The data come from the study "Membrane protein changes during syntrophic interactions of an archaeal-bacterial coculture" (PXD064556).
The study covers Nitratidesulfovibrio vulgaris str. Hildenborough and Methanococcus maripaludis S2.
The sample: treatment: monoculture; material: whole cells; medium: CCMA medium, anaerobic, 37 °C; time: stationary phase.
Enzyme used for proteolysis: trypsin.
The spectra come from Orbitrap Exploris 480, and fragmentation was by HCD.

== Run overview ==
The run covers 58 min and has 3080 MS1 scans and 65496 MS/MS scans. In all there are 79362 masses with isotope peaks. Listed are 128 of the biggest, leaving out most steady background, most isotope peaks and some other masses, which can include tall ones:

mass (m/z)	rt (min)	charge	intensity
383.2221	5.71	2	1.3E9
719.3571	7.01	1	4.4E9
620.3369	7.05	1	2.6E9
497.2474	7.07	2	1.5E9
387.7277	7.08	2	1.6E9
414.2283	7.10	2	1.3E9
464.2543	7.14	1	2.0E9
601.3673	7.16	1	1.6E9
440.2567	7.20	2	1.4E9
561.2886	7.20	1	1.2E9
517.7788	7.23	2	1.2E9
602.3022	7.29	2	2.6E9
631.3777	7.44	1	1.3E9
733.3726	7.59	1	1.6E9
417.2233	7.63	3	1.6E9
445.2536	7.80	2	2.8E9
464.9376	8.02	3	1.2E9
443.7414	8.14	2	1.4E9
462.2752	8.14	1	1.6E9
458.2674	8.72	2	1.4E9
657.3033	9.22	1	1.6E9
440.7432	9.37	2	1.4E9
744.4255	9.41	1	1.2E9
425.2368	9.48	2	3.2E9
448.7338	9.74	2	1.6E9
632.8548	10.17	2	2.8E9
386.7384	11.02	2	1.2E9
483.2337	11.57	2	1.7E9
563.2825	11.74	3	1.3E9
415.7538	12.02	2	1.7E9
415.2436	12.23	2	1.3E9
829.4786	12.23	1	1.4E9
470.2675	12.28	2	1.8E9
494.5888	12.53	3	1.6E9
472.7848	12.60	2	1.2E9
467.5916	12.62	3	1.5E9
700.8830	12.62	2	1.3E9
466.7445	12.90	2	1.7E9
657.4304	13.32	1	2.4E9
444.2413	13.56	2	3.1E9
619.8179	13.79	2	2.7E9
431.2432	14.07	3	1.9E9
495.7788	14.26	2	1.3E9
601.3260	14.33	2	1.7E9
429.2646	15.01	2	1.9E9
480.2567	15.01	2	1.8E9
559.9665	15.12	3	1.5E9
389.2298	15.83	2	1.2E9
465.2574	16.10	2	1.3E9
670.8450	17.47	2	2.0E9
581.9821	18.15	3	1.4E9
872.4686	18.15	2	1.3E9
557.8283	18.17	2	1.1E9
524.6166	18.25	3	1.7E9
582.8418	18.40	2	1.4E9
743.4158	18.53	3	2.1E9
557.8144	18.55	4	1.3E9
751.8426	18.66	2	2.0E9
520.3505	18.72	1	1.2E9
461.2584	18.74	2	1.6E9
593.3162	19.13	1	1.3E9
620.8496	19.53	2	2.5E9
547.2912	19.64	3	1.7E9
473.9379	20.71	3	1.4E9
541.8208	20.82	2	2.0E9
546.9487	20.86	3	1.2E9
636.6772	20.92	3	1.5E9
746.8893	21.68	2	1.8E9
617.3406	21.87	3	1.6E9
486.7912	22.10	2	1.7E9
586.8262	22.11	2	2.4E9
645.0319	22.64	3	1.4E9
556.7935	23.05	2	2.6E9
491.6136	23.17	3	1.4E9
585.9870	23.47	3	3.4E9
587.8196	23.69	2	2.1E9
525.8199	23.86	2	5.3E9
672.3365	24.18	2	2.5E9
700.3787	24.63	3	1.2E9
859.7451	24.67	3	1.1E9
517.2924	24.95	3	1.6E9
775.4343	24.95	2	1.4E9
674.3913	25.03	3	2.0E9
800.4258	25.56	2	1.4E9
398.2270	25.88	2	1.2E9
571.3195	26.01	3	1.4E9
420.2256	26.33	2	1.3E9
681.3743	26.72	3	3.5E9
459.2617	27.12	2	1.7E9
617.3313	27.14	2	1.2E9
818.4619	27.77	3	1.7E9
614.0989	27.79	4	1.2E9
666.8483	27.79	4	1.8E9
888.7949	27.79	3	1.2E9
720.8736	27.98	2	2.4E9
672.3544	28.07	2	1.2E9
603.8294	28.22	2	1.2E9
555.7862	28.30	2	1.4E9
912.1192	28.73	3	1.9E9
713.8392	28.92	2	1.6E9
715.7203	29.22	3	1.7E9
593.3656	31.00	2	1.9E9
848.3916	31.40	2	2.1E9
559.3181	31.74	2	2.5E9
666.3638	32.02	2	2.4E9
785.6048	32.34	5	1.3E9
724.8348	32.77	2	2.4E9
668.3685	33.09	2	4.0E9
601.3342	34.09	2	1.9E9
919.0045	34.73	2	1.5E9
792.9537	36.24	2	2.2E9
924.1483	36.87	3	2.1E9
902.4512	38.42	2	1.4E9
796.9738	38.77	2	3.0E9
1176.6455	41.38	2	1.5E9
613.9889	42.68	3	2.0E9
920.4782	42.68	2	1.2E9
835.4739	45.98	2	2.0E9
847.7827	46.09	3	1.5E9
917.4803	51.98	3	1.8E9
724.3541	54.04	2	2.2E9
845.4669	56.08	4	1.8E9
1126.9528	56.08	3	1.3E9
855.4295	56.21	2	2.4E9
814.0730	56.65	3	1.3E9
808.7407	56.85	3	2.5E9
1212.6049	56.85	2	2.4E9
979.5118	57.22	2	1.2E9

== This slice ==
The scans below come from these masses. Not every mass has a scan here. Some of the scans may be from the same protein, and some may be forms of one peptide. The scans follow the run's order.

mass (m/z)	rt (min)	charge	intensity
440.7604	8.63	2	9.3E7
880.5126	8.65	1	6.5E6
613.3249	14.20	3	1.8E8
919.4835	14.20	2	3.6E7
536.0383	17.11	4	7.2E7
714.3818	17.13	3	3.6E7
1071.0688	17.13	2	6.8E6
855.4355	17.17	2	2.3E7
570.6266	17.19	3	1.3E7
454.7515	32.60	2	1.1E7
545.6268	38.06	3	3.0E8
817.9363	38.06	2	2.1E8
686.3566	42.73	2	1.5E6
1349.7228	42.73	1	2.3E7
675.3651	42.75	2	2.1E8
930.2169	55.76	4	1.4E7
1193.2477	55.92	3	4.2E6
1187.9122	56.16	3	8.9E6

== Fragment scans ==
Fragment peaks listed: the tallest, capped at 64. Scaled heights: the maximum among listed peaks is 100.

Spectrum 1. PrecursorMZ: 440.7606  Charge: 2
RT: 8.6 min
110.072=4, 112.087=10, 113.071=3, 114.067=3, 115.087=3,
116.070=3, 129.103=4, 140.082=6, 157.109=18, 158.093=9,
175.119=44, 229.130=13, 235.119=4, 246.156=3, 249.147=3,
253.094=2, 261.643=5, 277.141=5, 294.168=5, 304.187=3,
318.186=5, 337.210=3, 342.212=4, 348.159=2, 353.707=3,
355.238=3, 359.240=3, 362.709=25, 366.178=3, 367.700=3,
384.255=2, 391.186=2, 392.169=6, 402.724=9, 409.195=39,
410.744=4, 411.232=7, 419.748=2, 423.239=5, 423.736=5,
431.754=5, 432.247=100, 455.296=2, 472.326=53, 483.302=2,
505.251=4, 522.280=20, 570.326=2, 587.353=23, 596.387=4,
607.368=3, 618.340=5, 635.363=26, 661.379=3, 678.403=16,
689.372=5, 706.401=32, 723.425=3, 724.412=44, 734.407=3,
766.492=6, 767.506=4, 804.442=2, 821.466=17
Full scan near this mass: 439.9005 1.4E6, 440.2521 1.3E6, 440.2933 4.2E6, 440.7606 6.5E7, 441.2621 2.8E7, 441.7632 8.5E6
Fragment assignments:
imm H	110.072
imm R-17	112.087
y1-18	157.109
y1-17	158.093
y1	175.119
y2-17	229.130
y2	246.156
HD internal	253.094
b4(2+)	261.643
b2-17	277.141
b2	294.168
b5(2+)	318.186
y3-17	342.212
b6(2+)	353.707
y3	359.240
y6(2+)	362.709
HDL internal	366.178
b3-18	391.186
b3-17	392.169
b3	409.195
parent-18(2+)	431.754
parent-17(2+)	432.247
y4-17	455.296
y4	472.326
b4-17	505.251
b4	522.280
y5-17	570.326
y5	587.353
a5	607.368
b5-17	618.340
b5	635.363
a6	678.403
b6-17	689.372
b6	706.401
y6	724.412
Ranking:
* RHDLLAR, 0.99

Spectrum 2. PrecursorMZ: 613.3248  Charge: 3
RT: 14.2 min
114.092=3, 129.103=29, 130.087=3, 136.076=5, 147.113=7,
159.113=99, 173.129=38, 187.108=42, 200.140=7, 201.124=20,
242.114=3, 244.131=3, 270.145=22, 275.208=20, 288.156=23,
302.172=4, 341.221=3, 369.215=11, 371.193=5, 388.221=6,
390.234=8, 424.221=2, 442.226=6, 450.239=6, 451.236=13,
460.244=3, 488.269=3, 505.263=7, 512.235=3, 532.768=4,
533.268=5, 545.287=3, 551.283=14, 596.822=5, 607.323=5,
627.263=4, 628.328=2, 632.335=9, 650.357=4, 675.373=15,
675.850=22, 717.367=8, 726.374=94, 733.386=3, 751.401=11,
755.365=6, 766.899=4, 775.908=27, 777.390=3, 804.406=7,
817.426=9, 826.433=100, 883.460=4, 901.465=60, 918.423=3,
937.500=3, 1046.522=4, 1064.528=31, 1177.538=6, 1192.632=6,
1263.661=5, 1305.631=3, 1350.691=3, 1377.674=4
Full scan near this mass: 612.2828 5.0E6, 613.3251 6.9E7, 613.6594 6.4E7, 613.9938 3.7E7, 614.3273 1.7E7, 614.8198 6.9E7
Fragment assignments:
y1-18	129.103
y1-17	130.087
imm Y	136.076
y1	147.113
a2	159.113
VT-28 internal	173.129
b2	187.108
AK internal	200.140
VT internal	201.124
y4-18(2+)	244.131
b3-18	270.145
y2	275.208
b3	288.156
TVT internal	302.172
b4-18	369.215
TSAK internal	388.221
y3	390.234
y8-18(2+)	442.226
SAKY internal	450.239
y8(2+)	451.236
b9-18(2+)	460.244
b5	488.269
y4	505.263
PEGID internal	512.235
y9(2+)	532.768
parent-18(3+)	607.323
PEGIDD internal	627.263
b7-18	628.328
y11(2+)	632.335
y6	675.373
y12(2+)	675.850
y13-18(2+)	717.367
y13(2+)	726.374
y14-18(2+)	766.899
y14(2+)	775.908
y7	804.406
y15-18(2+)	817.426
y15(2+)	826.433
y8-18	883.460
y8	901.465
b9	937.500
y9-18	1046.522
y9	1064.528
y10	1192.632
y11	1263.661
y12	1350.691
Ranking:
* SVTVTSAKYPEGIDDKK, 0.99

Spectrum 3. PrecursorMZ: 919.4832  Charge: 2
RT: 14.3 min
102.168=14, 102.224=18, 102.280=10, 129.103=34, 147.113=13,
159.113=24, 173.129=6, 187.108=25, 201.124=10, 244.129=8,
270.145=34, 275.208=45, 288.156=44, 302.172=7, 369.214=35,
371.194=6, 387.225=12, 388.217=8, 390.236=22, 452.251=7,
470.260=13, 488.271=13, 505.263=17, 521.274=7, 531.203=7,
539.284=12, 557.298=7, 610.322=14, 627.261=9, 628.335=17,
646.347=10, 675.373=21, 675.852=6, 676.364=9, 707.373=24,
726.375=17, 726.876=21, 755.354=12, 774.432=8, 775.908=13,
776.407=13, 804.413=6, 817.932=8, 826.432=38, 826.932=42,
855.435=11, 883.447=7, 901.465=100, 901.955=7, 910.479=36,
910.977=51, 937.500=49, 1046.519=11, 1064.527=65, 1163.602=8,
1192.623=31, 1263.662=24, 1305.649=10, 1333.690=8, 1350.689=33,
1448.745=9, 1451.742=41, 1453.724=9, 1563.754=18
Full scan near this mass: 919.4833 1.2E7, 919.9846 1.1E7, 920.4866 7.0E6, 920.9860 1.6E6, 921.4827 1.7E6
The same neutral mass as scan 2, at another charge and at about the same time. Recurring here: scan 2's y9, y10, y11, y12, y12(2+), y13(2+), y14(2+) and y15(2+).
Fragment assignments:
y1-18	129.103
y1	147.113
a2	159.113
VT-28 internal	173.129
b2	187.108
VT internal	201.124
DK internal	244.129
b3-18	270.145
y2	275.208
b3	288.156
TVT internal	302.172
b4-18	369.214
b4	387.225
TSAK internal	388.217
y3	390.236
b5-18	470.260
b5	488.271
y4	505.263
b6-18	557.298
PEGIDD internal	627.261
b7-18	628.335
b7	646.347
y6	675.373
y12(2+)	675.852
y13(2+)	726.375
y13(2+)+i	726.876
b8	774.432
y14(2+)	775.908
y14(2+)+i	776.407
y7	804.413
y15(2+)	826.432
y15(2+)+i	826.932
y8-18	883.447
y8	901.465
parent-18(2+)	910.479
parent-17(2+)	910.977
b9	937.500
y9-18	1046.519
y9	1064.527
b11	1163.602
y10	1192.623
y11	1263.662
y12	1350.689
y13	1451.742
b15	1563.754
Ranking:
* SVTVTSAKYPEGIDDKK, 0.99

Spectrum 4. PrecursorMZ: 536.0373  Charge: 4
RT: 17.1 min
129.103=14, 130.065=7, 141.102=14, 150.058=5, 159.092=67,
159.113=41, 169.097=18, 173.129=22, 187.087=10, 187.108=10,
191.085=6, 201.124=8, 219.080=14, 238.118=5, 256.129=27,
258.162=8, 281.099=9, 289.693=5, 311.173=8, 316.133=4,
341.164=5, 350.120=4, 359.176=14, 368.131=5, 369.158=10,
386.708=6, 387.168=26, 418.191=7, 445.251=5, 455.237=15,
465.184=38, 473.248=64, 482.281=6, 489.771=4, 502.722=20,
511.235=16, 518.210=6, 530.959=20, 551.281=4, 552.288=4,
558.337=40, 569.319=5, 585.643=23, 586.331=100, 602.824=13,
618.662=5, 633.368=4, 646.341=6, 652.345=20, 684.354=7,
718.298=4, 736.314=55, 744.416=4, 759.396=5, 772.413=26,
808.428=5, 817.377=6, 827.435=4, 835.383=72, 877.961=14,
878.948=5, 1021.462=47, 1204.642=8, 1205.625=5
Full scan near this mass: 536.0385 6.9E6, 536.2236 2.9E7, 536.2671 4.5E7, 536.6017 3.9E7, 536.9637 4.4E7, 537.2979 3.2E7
Compared with scan 2, the neutral mass is about 303.17 Da heavier. Shared peaks include that scan's b2. Moved by the same mass, divided by the ion's charge: scan 2's y4 to 808.428 (y6 here), y8 to 1204.642 (y10 here), y8(2+) to 602.824 (y10(2+) here), y9(2+) to 684.354 (y11(2+) here), y12(2+) to 827.435 (y14(2+) here).
Fragment assignments:
a2	159.113
b2-18	169.097
b2	187.108
y4(2+)	289.693
y8(2+)	489.771
y15(3+)	585.643
y10(2+)	602.824
y16(3+)	618.662
b7	646.341
y17(3+)	652.345
y11(2+)	684.354
y6	808.428
y14(2+)	827.435
y15(2+)	877.961
y10	1204.642
Ranking:
* SVTVTSAKYPEGIDDKKFR, 0.99

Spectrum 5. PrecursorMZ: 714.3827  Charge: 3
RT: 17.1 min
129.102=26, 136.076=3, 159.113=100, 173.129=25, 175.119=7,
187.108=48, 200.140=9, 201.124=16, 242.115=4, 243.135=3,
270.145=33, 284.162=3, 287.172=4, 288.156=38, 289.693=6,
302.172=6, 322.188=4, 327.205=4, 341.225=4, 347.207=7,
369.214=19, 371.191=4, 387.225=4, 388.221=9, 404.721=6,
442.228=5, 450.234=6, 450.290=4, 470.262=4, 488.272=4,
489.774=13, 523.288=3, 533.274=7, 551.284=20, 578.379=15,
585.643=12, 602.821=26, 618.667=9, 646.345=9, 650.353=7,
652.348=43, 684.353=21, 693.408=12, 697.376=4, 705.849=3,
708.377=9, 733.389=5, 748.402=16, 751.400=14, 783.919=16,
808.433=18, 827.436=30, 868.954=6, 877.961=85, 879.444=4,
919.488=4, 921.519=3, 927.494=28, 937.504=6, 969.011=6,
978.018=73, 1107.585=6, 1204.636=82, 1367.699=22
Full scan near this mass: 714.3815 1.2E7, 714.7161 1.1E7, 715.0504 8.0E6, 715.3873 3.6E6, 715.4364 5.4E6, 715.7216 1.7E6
The same neutral mass as scan 4, at another charge and at about the same time. The peaks in common include that scan's y8(2+), y10, y10(2+), y11(2+), y14(2+), y15(2+), y16(3+) and y17(3+).
Fragment assignments:
imm Y	136.076
a2	159.113
VT-28 internal	173.129
y1	175.119
b2	187.108
AK internal	200.140
VT internal	201.124
b3-18	270.145
TVT-18 internal	284.162
SAK internal	287.172
b3	288.156
y4(2+)	289.693
TVT internal	302.172
y2	322.188
y5(2+)	347.207
b4-18	369.214
b4	387.225
TSAK internal	388.221
y6(2+)	404.721
SAKY internal	450.234
b5-18	470.262
b5	488.272
y8(2+)	489.774
y4	578.379
y10(2+)	602.821
y16(3+)	618.667
b7	646.345
y17(3+)	652.348
y11(2+)	684.353
y5	693.408
parent-18(3+)	708.377
y12(2+)	748.402
y13(2+)	783.919
y6	808.433
y14(2+)	827.436
y15-18(2+)	868.954
y15(2+)	877.961
b9-18	919.488
y7	921.519
y16(2+)	927.494
b9	937.504
y17-18(2+)	969.011
y17(2+)	978.018
y9	1107.585
y10	1204.636
y11	1367.699
Ranking:
* SVTVTSAKYPEGIDDKKFR, 0.99

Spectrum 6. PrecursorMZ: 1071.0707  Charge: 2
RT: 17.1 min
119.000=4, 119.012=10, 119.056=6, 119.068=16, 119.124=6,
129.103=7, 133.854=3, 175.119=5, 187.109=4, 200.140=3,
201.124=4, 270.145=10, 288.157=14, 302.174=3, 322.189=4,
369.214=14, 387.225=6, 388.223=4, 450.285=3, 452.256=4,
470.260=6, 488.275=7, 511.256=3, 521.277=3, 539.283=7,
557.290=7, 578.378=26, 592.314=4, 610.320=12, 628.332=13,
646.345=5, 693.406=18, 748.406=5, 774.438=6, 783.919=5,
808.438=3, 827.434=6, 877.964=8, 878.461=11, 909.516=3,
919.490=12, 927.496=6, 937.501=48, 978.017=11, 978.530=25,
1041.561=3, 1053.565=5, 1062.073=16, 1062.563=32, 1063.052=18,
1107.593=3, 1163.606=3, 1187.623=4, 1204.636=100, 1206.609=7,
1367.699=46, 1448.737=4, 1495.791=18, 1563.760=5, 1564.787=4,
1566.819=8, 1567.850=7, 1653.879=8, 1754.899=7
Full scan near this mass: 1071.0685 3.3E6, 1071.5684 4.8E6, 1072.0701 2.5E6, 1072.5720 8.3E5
Same neutral mass as scan 5, at another charge and at about the same time. The peaks in common include scan 5's y10, y11, y12(2+), y13(2+), y14(2+), y15(2+), y16(2+) and y17(2+).
Fragment assignments:
y1	175.119
b2	187.109
AK internal	200.140
VT internal	201.124
b3-18	270.145
b3	288.157
TVT internal	302.174
y2	322.189
b4-18	369.214
b4	387.225
TSAK internal	388.223
y3	450.285
b5-18	470.260
b5	488.275
b6-18	557.290
y4	578.378
b7-18	628.332
b7	646.345
y5	693.406
y12(2+)	748.406
b8	774.438
y13(2+)	783.919
y6	808.438
y14(2+)	827.434
y15(2+)	877.964
y15(2+)+i	878.461
b9-18	919.490
y16(2+)	927.496
b9	937.501
y17(2+)	978.017
y8	978.530
parent-18(2+)	1062.073
parent-17(2+)	1062.563
y9	1107.593
b11	1163.606
y10-17	1187.623
y10	1204.636
y11	1367.699
b14	1448.737
y12	1495.791
b15	1563.760
y13	1566.819
y14	1653.879
y15	1754.899
Ranking:
* SVTVTSAKYPEGIDDKKFR, 0.99

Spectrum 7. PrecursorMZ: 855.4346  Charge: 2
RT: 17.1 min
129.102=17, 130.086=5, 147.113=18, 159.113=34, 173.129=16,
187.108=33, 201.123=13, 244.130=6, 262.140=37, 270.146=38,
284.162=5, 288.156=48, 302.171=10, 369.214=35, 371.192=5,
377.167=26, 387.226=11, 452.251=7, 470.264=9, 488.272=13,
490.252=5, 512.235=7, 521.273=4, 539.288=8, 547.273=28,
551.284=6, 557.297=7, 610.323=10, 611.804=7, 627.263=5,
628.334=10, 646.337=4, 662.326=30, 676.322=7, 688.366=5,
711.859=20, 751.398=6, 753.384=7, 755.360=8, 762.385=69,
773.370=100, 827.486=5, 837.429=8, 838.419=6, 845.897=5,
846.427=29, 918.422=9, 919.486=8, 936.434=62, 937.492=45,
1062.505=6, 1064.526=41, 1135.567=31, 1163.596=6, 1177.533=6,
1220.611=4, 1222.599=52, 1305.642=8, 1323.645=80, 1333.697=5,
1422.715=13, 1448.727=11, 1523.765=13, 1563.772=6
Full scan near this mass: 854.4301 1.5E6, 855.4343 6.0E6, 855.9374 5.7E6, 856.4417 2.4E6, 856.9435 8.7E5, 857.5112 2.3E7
Relative to scan 3, this peptide measures about 128.10 Da lighter. The peaks in common include that scan's b2, b3, b4, b5, b7, b9, b11 and y1. Moved by the same mass: that scan's y3 to 262.140 (y2 here), y4 to 377.167 (y3 here), y6 to 547.273 (y5 here), y7 to 676.322 (y6 here), y8 to 773.370 (y7 here).
Fragment assignments:
y1-18	129.102
y1-17	130.086
y1	147.113
a2	159.113
VT-28 internal	173.129
b2	187.108
VT internal	201.123
y2-18	244.130
y2	262.140
b3-18	270.146
TVT-18 internal	284.162
b3	288.156
TVT internal	302.171
b4-18	369.214
y3	377.167
b4	387.226
b5-18	470.264
b5	488.272
y4	490.252
PEGID internal	512.235
y5	547.273
b6-18	557.297
y11(2+)	611.804
PEGIDD internal	627.263
b7-18	628.334
b7	646.337
y12(2+)	662.326
y6	676.322
y13(2+)	711.859
y14-18(2+)	753.384
y7-18	755.360
y14(2+)	762.385
y7	773.370
parent-18(2+)	846.427
y8-18	918.422
b9-18	919.486
y8	936.434
b9	937.492
y9	1064.526
y10	1135.567
b11	1163.596
b12	1220.611
y11	1222.599
y12-18	1305.642
y12	1323.645
b13	1333.697
y13	1422.715
b14	1448.727
y14	1523.765
Ranking:
* SVTVTSAKYPEGIDDK, 0.99

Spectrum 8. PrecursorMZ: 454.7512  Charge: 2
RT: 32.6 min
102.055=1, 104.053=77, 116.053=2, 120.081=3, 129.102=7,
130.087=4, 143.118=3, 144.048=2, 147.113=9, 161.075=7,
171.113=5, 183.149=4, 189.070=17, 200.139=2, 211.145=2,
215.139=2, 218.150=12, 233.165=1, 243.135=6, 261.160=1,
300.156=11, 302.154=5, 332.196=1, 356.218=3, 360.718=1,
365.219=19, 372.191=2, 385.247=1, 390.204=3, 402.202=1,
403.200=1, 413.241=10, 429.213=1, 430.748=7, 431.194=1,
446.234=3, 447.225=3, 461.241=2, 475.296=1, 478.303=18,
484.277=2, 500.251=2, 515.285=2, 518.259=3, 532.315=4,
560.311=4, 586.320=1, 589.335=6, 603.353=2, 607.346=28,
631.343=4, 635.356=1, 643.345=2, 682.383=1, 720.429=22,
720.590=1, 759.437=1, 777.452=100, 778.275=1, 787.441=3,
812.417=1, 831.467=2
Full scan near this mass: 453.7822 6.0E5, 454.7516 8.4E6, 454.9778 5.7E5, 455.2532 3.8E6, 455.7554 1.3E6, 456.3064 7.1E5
Fragment assignments:
imm E	102.055
imm M	104.053
imm F	120.081
y1-18	129.102
y1-17	130.087
GL-28 internal	143.118
y1	147.113
a2	161.075
GL internal	171.113
b2	189.070
y2-18	200.139
LE-28 internal	215.139
y2	218.150
LF-28 internal	233.165
LE internal	243.135
LF internal	261.160
GLE internal	300.156
b3	302.154
LFA internal	332.196
LEL internal	356.218
y6(2+)	360.718
y3	365.219
ELF-18 internal	372.191
ELF internal	390.204
a4	403.200
GLEL internal	413.241
b4	431.194
parent-17(2+)	446.234
ELFA internal	461.241
y4	478.303
y5-18	589.335
y5	607.346
y6	720.429
y7-18	759.437
y7	777.452
Ranking:
* MGLELFAK, 0.99

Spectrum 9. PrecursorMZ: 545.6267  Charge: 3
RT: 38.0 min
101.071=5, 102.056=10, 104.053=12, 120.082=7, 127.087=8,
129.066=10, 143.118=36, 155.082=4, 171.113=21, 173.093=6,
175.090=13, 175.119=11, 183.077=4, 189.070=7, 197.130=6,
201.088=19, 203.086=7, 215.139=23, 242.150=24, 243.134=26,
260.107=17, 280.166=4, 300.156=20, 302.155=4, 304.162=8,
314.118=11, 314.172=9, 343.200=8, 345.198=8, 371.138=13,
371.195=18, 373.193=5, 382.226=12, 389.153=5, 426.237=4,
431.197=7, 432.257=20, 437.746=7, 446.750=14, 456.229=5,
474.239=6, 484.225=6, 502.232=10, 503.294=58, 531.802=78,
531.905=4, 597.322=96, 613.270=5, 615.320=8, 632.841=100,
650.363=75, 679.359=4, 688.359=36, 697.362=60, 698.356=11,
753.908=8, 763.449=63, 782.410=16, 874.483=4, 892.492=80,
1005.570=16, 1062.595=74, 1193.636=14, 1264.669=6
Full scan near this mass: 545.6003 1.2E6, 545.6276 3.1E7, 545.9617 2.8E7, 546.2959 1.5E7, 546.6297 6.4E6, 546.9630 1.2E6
Fragment assignments:
a2	101.071
imm E	102.056
imm M	104.053
imm F	120.082
b2	129.066
GL-28 internal	143.118
GL internal	171.113
EA-28 internal	173.093
AM-28 internal	175.090
y1	175.119
EA-18 internal	183.077
MG internal	189.070
EA internal	201.088
AM internal	203.086
LE-28 internal	215.139
b3	242.150
LE internal	243.134
AMG internal	260.107
GLE internal	300.156
MGL internal	302.155
y2	304.162
LEA internal	314.172
a4	343.200
b4	371.195
AMGL internal	373.193
y6(2+)	382.226
MGLE internal	431.197
y3	432.257
y7-18(2+)	437.746
y7(2+)	446.750
y4	503.294
y9(2+)	531.802
y10(2+)	597.322
y11(2+)	632.841
y5	650.363
y12-18(2+)	688.359
y12(2+)	697.362
y13(2+)	753.908
y6	763.449
y14(2+)	782.410
y7-18	874.483
y7	892.492
y8	1005.570
y9	1062.595
y10	1193.636
y11	1264.669
Ranking:
* AGLEAMGLELFAKER, 0.99

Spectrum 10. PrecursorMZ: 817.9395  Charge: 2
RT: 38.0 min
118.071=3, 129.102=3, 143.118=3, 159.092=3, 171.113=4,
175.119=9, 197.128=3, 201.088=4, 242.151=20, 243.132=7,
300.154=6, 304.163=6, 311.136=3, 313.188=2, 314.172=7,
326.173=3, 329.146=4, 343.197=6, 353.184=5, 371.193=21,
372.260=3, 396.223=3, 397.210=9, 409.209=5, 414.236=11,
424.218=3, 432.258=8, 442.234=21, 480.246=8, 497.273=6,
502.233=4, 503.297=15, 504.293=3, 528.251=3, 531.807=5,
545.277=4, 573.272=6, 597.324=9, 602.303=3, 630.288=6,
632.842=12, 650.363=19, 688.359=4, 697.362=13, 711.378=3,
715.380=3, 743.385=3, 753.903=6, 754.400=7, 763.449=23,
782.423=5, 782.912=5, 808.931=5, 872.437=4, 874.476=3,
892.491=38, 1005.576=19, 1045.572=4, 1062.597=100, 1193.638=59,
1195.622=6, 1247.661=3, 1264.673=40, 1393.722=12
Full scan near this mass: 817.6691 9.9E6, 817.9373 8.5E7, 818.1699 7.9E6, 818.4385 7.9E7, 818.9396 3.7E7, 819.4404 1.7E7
Same neutral mass as scan 9, at another charge and at about the same time. The peaks in common include that scan's y9(2+), y10, y10(2+), y11, y11(2+), y12(2+), y13(2+) and y14(2+).
Fragment assignments:
GL-28 internal	143.118
GL internal	171.113
y1	175.119
EA internal	201.088
b3	242.151
GLE internal	300.154
y2	304.163
LEA internal	314.172
a4	343.197
b4-18	353.184
b4	371.193
a5	414.236
b5-18	424.218
y3	432.258
b5	442.234
y4	503.297
y9(2+)	531.807
a6	545.277
b6	573.272
y10(2+)	597.324
a7	602.303
b7	630.288
y11(2+)	632.842
y5	650.363
y12-18(2+)	688.359
y12(2+)	697.362
a8	715.380
b8	743.385
y13(2+)	753.903
y13(2+)+i	754.400
y6	763.449
y14(2+)	782.423
parent-18(2+)	808.931
y7-18	874.476
y7	892.491
y8	1005.576
y9-17	1045.572
y9	1062.597
y10	1193.638
y11-17	1247.661
y11	1264.673
y12	1393.722
Ranking:
* AGLEAMGLELFAKER, 0.99

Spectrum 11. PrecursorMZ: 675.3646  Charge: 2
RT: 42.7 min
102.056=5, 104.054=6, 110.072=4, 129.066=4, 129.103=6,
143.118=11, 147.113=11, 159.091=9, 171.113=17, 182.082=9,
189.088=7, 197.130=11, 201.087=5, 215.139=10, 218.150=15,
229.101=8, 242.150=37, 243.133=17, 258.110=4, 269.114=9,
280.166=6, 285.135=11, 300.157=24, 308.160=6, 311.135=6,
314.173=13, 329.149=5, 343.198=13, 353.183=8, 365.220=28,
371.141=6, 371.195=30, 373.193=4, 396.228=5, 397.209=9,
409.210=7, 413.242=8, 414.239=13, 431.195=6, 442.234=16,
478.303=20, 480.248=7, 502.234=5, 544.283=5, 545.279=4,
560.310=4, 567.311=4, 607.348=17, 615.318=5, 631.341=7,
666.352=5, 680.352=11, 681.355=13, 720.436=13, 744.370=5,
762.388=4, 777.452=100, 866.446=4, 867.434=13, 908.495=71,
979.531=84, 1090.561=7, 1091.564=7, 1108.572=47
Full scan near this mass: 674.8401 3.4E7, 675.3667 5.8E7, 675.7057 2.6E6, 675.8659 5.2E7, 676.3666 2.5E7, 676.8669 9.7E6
Compared with scan 9, this peptide measures about 285.14 Da lighter. The peaks in common include that scan's b2, b3 and b4. Shifted by that mass: that scan's y3 to 147.113 (y1 here), y4 to 218.150 (y2 here), y5 to 365.220 (y3 here), y6 to 478.303 (y4 here), y7 to 607.348 (y5 here).
Fragment assignments:
imm E	102.056
imm M	104.054
b2	129.066
y1-18	129.103
GL-28 internal	143.118
y1	147.113
GL internal	171.113
EA internal	201.087
LE-28 internal	215.139
y2	218.150
b3	242.150
LE internal	243.133
GLE internal	300.157
LEA internal	314.173
a4	343.198
b4-18	353.183
y3	365.220
b4	371.195
AMGL internal	373.193
GLEL internal	413.242
a5	414.239
MGLE internal	431.195
b5	442.234
y4	478.303
y5	607.348
parent-18(2+)	666.352
y6	720.436
y7	777.452
y8	908.495
y9	979.531
y10-18	1090.561
y10-18+i	1091.564
y10	1108.572
Ranking:
* AGLEAMGLELFAK, 0.99

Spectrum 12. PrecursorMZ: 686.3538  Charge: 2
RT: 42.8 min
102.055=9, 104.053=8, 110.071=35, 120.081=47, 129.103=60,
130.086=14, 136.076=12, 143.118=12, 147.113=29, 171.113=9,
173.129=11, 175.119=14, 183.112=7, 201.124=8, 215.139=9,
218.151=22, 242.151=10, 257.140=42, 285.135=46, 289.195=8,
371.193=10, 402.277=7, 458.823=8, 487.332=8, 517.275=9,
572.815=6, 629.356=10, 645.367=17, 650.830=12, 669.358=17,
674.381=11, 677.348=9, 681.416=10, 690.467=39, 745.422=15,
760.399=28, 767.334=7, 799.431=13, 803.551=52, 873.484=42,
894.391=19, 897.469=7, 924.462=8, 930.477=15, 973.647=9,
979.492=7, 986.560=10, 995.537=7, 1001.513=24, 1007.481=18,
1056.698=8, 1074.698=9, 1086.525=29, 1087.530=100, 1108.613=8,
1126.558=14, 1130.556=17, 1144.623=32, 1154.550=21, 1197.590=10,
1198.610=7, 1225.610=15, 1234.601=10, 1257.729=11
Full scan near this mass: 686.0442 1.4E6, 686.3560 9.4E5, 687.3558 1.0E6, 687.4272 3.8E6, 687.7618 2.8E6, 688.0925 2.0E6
Compared with scan 11, this peptide measures about 21.98 Da heavier. Recurring here: scan 11's b3, b4, y1 and y2. Moved by the same mass: scan 11's y7 to 799.431, y8 to 930.477, y9 to 1001.513, y10 to 1130.556.
Fragment assignments:
imm E	102.055
imm M	104.053
imm F	120.081
y1-18	129.103
y1-17	130.086
y1	147.113
y2-17	201.124
y2	218.151
b3	242.151
b4	371.193
y12(2+)	650.830
parent-18(2+)	677.348
y7	799.431
b9	894.391
y8	930.477
a10	979.492
y9	1001.513
b10	1007.481
a11	1126.558
y10	1130.556
b11	1154.550
a12	1197.590
b12	1225.610
Ranking:
* AGLEAMGLELFAK, carrying a sodium ion in place of a proton (+21.982 Da) at an undetermined site, 0.90

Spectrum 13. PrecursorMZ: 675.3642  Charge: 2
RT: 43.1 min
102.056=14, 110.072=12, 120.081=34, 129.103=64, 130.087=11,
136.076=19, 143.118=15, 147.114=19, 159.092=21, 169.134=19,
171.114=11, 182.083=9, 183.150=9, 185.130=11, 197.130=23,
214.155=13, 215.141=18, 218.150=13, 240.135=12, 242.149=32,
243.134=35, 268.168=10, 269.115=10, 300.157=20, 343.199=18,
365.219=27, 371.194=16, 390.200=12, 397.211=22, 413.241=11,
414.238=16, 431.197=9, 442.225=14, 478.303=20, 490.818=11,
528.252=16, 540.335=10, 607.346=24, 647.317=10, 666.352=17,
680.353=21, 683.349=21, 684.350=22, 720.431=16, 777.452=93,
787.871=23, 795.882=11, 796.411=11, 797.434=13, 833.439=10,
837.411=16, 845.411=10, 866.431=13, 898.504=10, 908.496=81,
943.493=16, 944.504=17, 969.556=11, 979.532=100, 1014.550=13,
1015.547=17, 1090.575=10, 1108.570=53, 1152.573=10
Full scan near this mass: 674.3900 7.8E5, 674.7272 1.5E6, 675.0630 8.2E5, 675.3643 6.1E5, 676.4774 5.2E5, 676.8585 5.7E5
The same precursor as scan 11 and at about the same time. The peaks in common include that scan's y3, y4, y5, y6, y7, y8, y9 and y10.
Fragment assignments:
imm E	102.056
imm F	120.081
y1-18	129.103
y1-17	130.087
GL-28 internal	143.118
y1	147.114
GL internal	171.114
a3	214.155
LE-28 internal	215.141
y2	218.150
b3	242.149
LE internal	243.134
GLE internal	300.157
a4	343.199
y3	365.219
b4	371.194
ELF internal	390.200
GLEL internal	413.241
a5	414.238
MGLE internal	431.197
b5	442.225
y4	478.303
y5	607.346
parent-18(2+)	666.352
y6	720.431
y7	777.452
y8	908.496
y9	979.532
y10	1108.570
Ranking:
* AGLEAMGLELFAK, 0.99

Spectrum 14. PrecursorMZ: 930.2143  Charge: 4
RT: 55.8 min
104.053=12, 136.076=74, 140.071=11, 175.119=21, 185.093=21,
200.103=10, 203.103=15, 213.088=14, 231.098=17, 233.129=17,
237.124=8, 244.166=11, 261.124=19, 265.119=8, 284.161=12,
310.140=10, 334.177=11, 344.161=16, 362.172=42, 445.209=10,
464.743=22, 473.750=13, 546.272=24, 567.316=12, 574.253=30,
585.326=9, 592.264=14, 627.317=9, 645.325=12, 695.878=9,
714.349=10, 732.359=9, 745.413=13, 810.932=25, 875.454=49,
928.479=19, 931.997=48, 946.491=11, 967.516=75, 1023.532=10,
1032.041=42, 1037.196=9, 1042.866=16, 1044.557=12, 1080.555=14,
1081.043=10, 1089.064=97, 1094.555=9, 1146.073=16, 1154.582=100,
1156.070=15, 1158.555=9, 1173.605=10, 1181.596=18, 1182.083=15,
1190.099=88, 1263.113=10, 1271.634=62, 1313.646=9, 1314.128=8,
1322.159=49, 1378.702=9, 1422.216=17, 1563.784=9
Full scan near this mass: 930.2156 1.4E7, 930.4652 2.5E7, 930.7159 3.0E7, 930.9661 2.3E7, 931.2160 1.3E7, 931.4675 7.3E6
Fragment assignments:
imm M	104.053
imm Y	136.076
y1	175.119
PS internal	185.093
a2	203.103
b2-18	213.088
b2	231.098
PY-28 internal	233.129
YT-28 internal	237.124
PY internal	261.124
YT internal	265.119
PSV internal	284.161
b3-18	310.140
TPY-18 internal	344.161
TPY internal	362.172
b5-18	574.253
PSVSLT internal	585.326
b5	592.264
PYTPSV internal	645.325
y11(2+)	695.878
y12(2+)	745.413
y13(2+)	810.932
y14(2+)	875.454
y15(2+)	931.997
y16(2+)	967.516
y17-17(2+)	1023.532
y17(2+)	1032.041
y27(3+)	1042.866
y18-17(2+)	1080.555
y18(2+)	1089.064
y19-17(2+)	1146.073
y19(2+)	1154.582
y20-17(2+)	1181.596
y20(2+)	1190.099
y21-17(2+)	1263.113
y21(2+)	1271.634
y22-17(2+)	1313.646
y22(2+)	1322.159
y23(2+)	1378.702
y24(2+)	1422.216
y27(2+)	1563.784
Ranking:
* ETPYTPSVSLTYAMNEALEMVLEEGLENRFKR, 0.99

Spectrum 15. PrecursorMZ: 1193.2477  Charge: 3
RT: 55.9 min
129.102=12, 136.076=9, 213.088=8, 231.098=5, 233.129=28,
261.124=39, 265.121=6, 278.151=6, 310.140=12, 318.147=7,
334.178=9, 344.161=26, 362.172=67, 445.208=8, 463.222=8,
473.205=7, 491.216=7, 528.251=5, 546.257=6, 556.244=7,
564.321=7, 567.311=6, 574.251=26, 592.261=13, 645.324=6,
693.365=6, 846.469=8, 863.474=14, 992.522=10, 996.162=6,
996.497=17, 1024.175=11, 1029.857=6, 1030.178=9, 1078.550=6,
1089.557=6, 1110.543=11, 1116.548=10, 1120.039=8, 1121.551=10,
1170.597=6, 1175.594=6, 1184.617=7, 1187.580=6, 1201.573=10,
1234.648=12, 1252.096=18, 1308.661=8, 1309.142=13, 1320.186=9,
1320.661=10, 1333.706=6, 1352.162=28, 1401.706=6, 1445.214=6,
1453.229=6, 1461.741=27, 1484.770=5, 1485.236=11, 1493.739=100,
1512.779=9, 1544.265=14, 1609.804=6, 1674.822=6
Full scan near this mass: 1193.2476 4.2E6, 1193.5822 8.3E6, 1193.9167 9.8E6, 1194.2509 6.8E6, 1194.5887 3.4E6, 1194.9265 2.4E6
Compared with scan 14, this peptide measures about 140.11 Da lighter. The peaks in common include scan 14's b2 and b5. Moved by the same mass, divided by the ion's charge: scan 14's y20(2+) to 1120.039 (y19(2+) here), y21(2+) to 1201.573 (y20(2+) here), y22(2+) to 1252.096 (y21(2+) here), y23(2+) to 1308.661 (y22(2+) here), y24(2+) to 1352.162 (y23(2+) here).
Fragment assignments:
y1-18	129.102
imm Y	136.076
b2-18	213.088
b2	231.098
PY-28 internal	233.129
PY internal	261.124
YT internal	265.121
b3-18	310.140
TPY-18 internal	344.161
TPY internal	362.172
a4	463.222
b4-18	473.205
b4	491.216
PYTPS internal	546.257
y4	564.321
b5-18	574.251
b5	592.261
PYTPSV internal	645.324
y5	693.365
y7	863.474
y8	992.522
y29(3+)	1116.548
y19(2+)	1120.039
y9	1121.551
parent-17(3+)	1187.580
y20(2+)	1201.573
y10	1234.648
y21(2+)	1252.096
y22(2+)	1308.661
y11	1333.706
y23(2+)	1352.162
y24(2+)	1401.706
y25(2+)	1445.214
y26-64(2+)	1461.741
y26-17(2+)	1485.236
y26(2+)	1493.739
y27(2+)	1544.265
y13	1609.804
Ranking:
* ETPYTPSVSLTYAMNEALEM(+15.99)VLEEGLENRFK, 0.85
* ETPYTPSVSLTYAM(+15.99)NEALEMVLEEGLENRFK, 0.10

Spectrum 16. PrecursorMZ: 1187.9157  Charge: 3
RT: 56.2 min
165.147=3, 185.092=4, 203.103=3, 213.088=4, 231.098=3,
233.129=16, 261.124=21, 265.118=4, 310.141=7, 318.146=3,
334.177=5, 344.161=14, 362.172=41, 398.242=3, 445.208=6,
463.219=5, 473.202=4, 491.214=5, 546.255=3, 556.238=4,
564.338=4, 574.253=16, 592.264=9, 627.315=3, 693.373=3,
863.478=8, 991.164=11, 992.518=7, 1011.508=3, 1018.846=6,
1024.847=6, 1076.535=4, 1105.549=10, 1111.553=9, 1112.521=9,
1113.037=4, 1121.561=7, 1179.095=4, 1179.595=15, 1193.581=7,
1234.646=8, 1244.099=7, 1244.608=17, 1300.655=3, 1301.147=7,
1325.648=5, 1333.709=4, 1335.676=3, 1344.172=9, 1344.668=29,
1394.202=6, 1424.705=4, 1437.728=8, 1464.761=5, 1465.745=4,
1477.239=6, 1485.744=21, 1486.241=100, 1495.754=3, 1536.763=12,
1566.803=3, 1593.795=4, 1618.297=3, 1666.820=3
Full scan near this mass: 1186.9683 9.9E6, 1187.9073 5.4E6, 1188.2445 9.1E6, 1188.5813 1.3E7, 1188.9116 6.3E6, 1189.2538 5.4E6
Compared with scan 15, this peptide measures about 16.00 Da lighter. Shared peaks include that scan's b4, b5, y5, y7, y8, y9, y10 and y11. Shifted by that mass, divided by the ion's charge: that scan's y13 to 1593.795, y20(2+) to 1193.581, y21(2+) to 1244.099, y22(2+) to 1300.655, y23(2+) to 1344.172.
Fragment assignments:
a2	203.103
b2-18	213.088
b2	231.098
b3-18	310.141
TPY-18 internal	344.161
TPY internal	362.172
a4	463.219
b4-18	473.202
b4	491.214
PYTPS internal	546.255
b5-18	574.253
b5	592.264
y5	693.373
y7	863.478
y8	992.518
y18(2+)	1076.535
y9	1121.561
y20(2+)	1193.581
y10	1234.646
y21(2+)	1244.099
y21(2+)+i	1244.608
y22(2+)	1300.655
y22(2+)+i	1301.147
y11	1333.709
y23(2+)	1344.172
y12	1464.761
y26-17(2+)	1477.239
y26(2+)	1485.744
y13	1593.795
Ranking:
* ETPYTPSVSLTYAMNEALEMVLEEGLENRFK, 0.99

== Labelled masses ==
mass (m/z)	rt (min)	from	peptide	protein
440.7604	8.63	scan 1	RHDLLAR	aspC
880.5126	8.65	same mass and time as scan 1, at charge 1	RHDLLAR	aspC
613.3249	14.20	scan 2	SVTVTSAKYPEGIDDKK	aspC
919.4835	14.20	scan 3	SVTVTSAKYPEGIDDKK	aspC
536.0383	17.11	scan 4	SVTVTSAKYPEGIDDKKFR	aspC
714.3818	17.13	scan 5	SVTVTSAKYPEGIDDKKFR	aspC
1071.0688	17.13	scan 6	SVTVTSAKYPEGIDDKKFR	aspC
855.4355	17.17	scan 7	SVTVTSAKYPEGIDDK	aspC
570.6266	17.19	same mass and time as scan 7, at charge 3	SVTVTSAKYPEGIDDK	aspC
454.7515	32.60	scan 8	MGLELFAK	aspC
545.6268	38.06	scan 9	AGLEAMGLELFAKER	aspC
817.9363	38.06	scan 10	AGLEAMGLELFAKER	aspC
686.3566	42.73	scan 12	AGLEAMGLELFAK with a sodium ion in place of a proton (+21.982 Da) (unlocalised)	aspC
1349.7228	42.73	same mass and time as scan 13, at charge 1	AGLEAMGLELFAK	aspC
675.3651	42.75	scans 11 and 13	AGLEAMGLELFAK	aspC
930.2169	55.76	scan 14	ETPYTPSVSLTYAMNEALEMVLEEGLENRFKR	aspC
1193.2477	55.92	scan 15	ETPYTPSVSLTYAMNEALEM(+15.99)VLEEGLENRFK (site uncertain)	aspC
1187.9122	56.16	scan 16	ETPYTPSVSLTYAMNEALEMVLEEGLENRFK	aspC

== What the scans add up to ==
- Scans 1, 2, 3, 4, 5, 6, 7, 8, 9, 10, 11, 12, 13, 14, 15 and 16: 9 peptides of Aspartate aminotransferase (aspC, Q6M080). These scans cover residues 239-276, 280-294 and 297-315 of its 382 residues.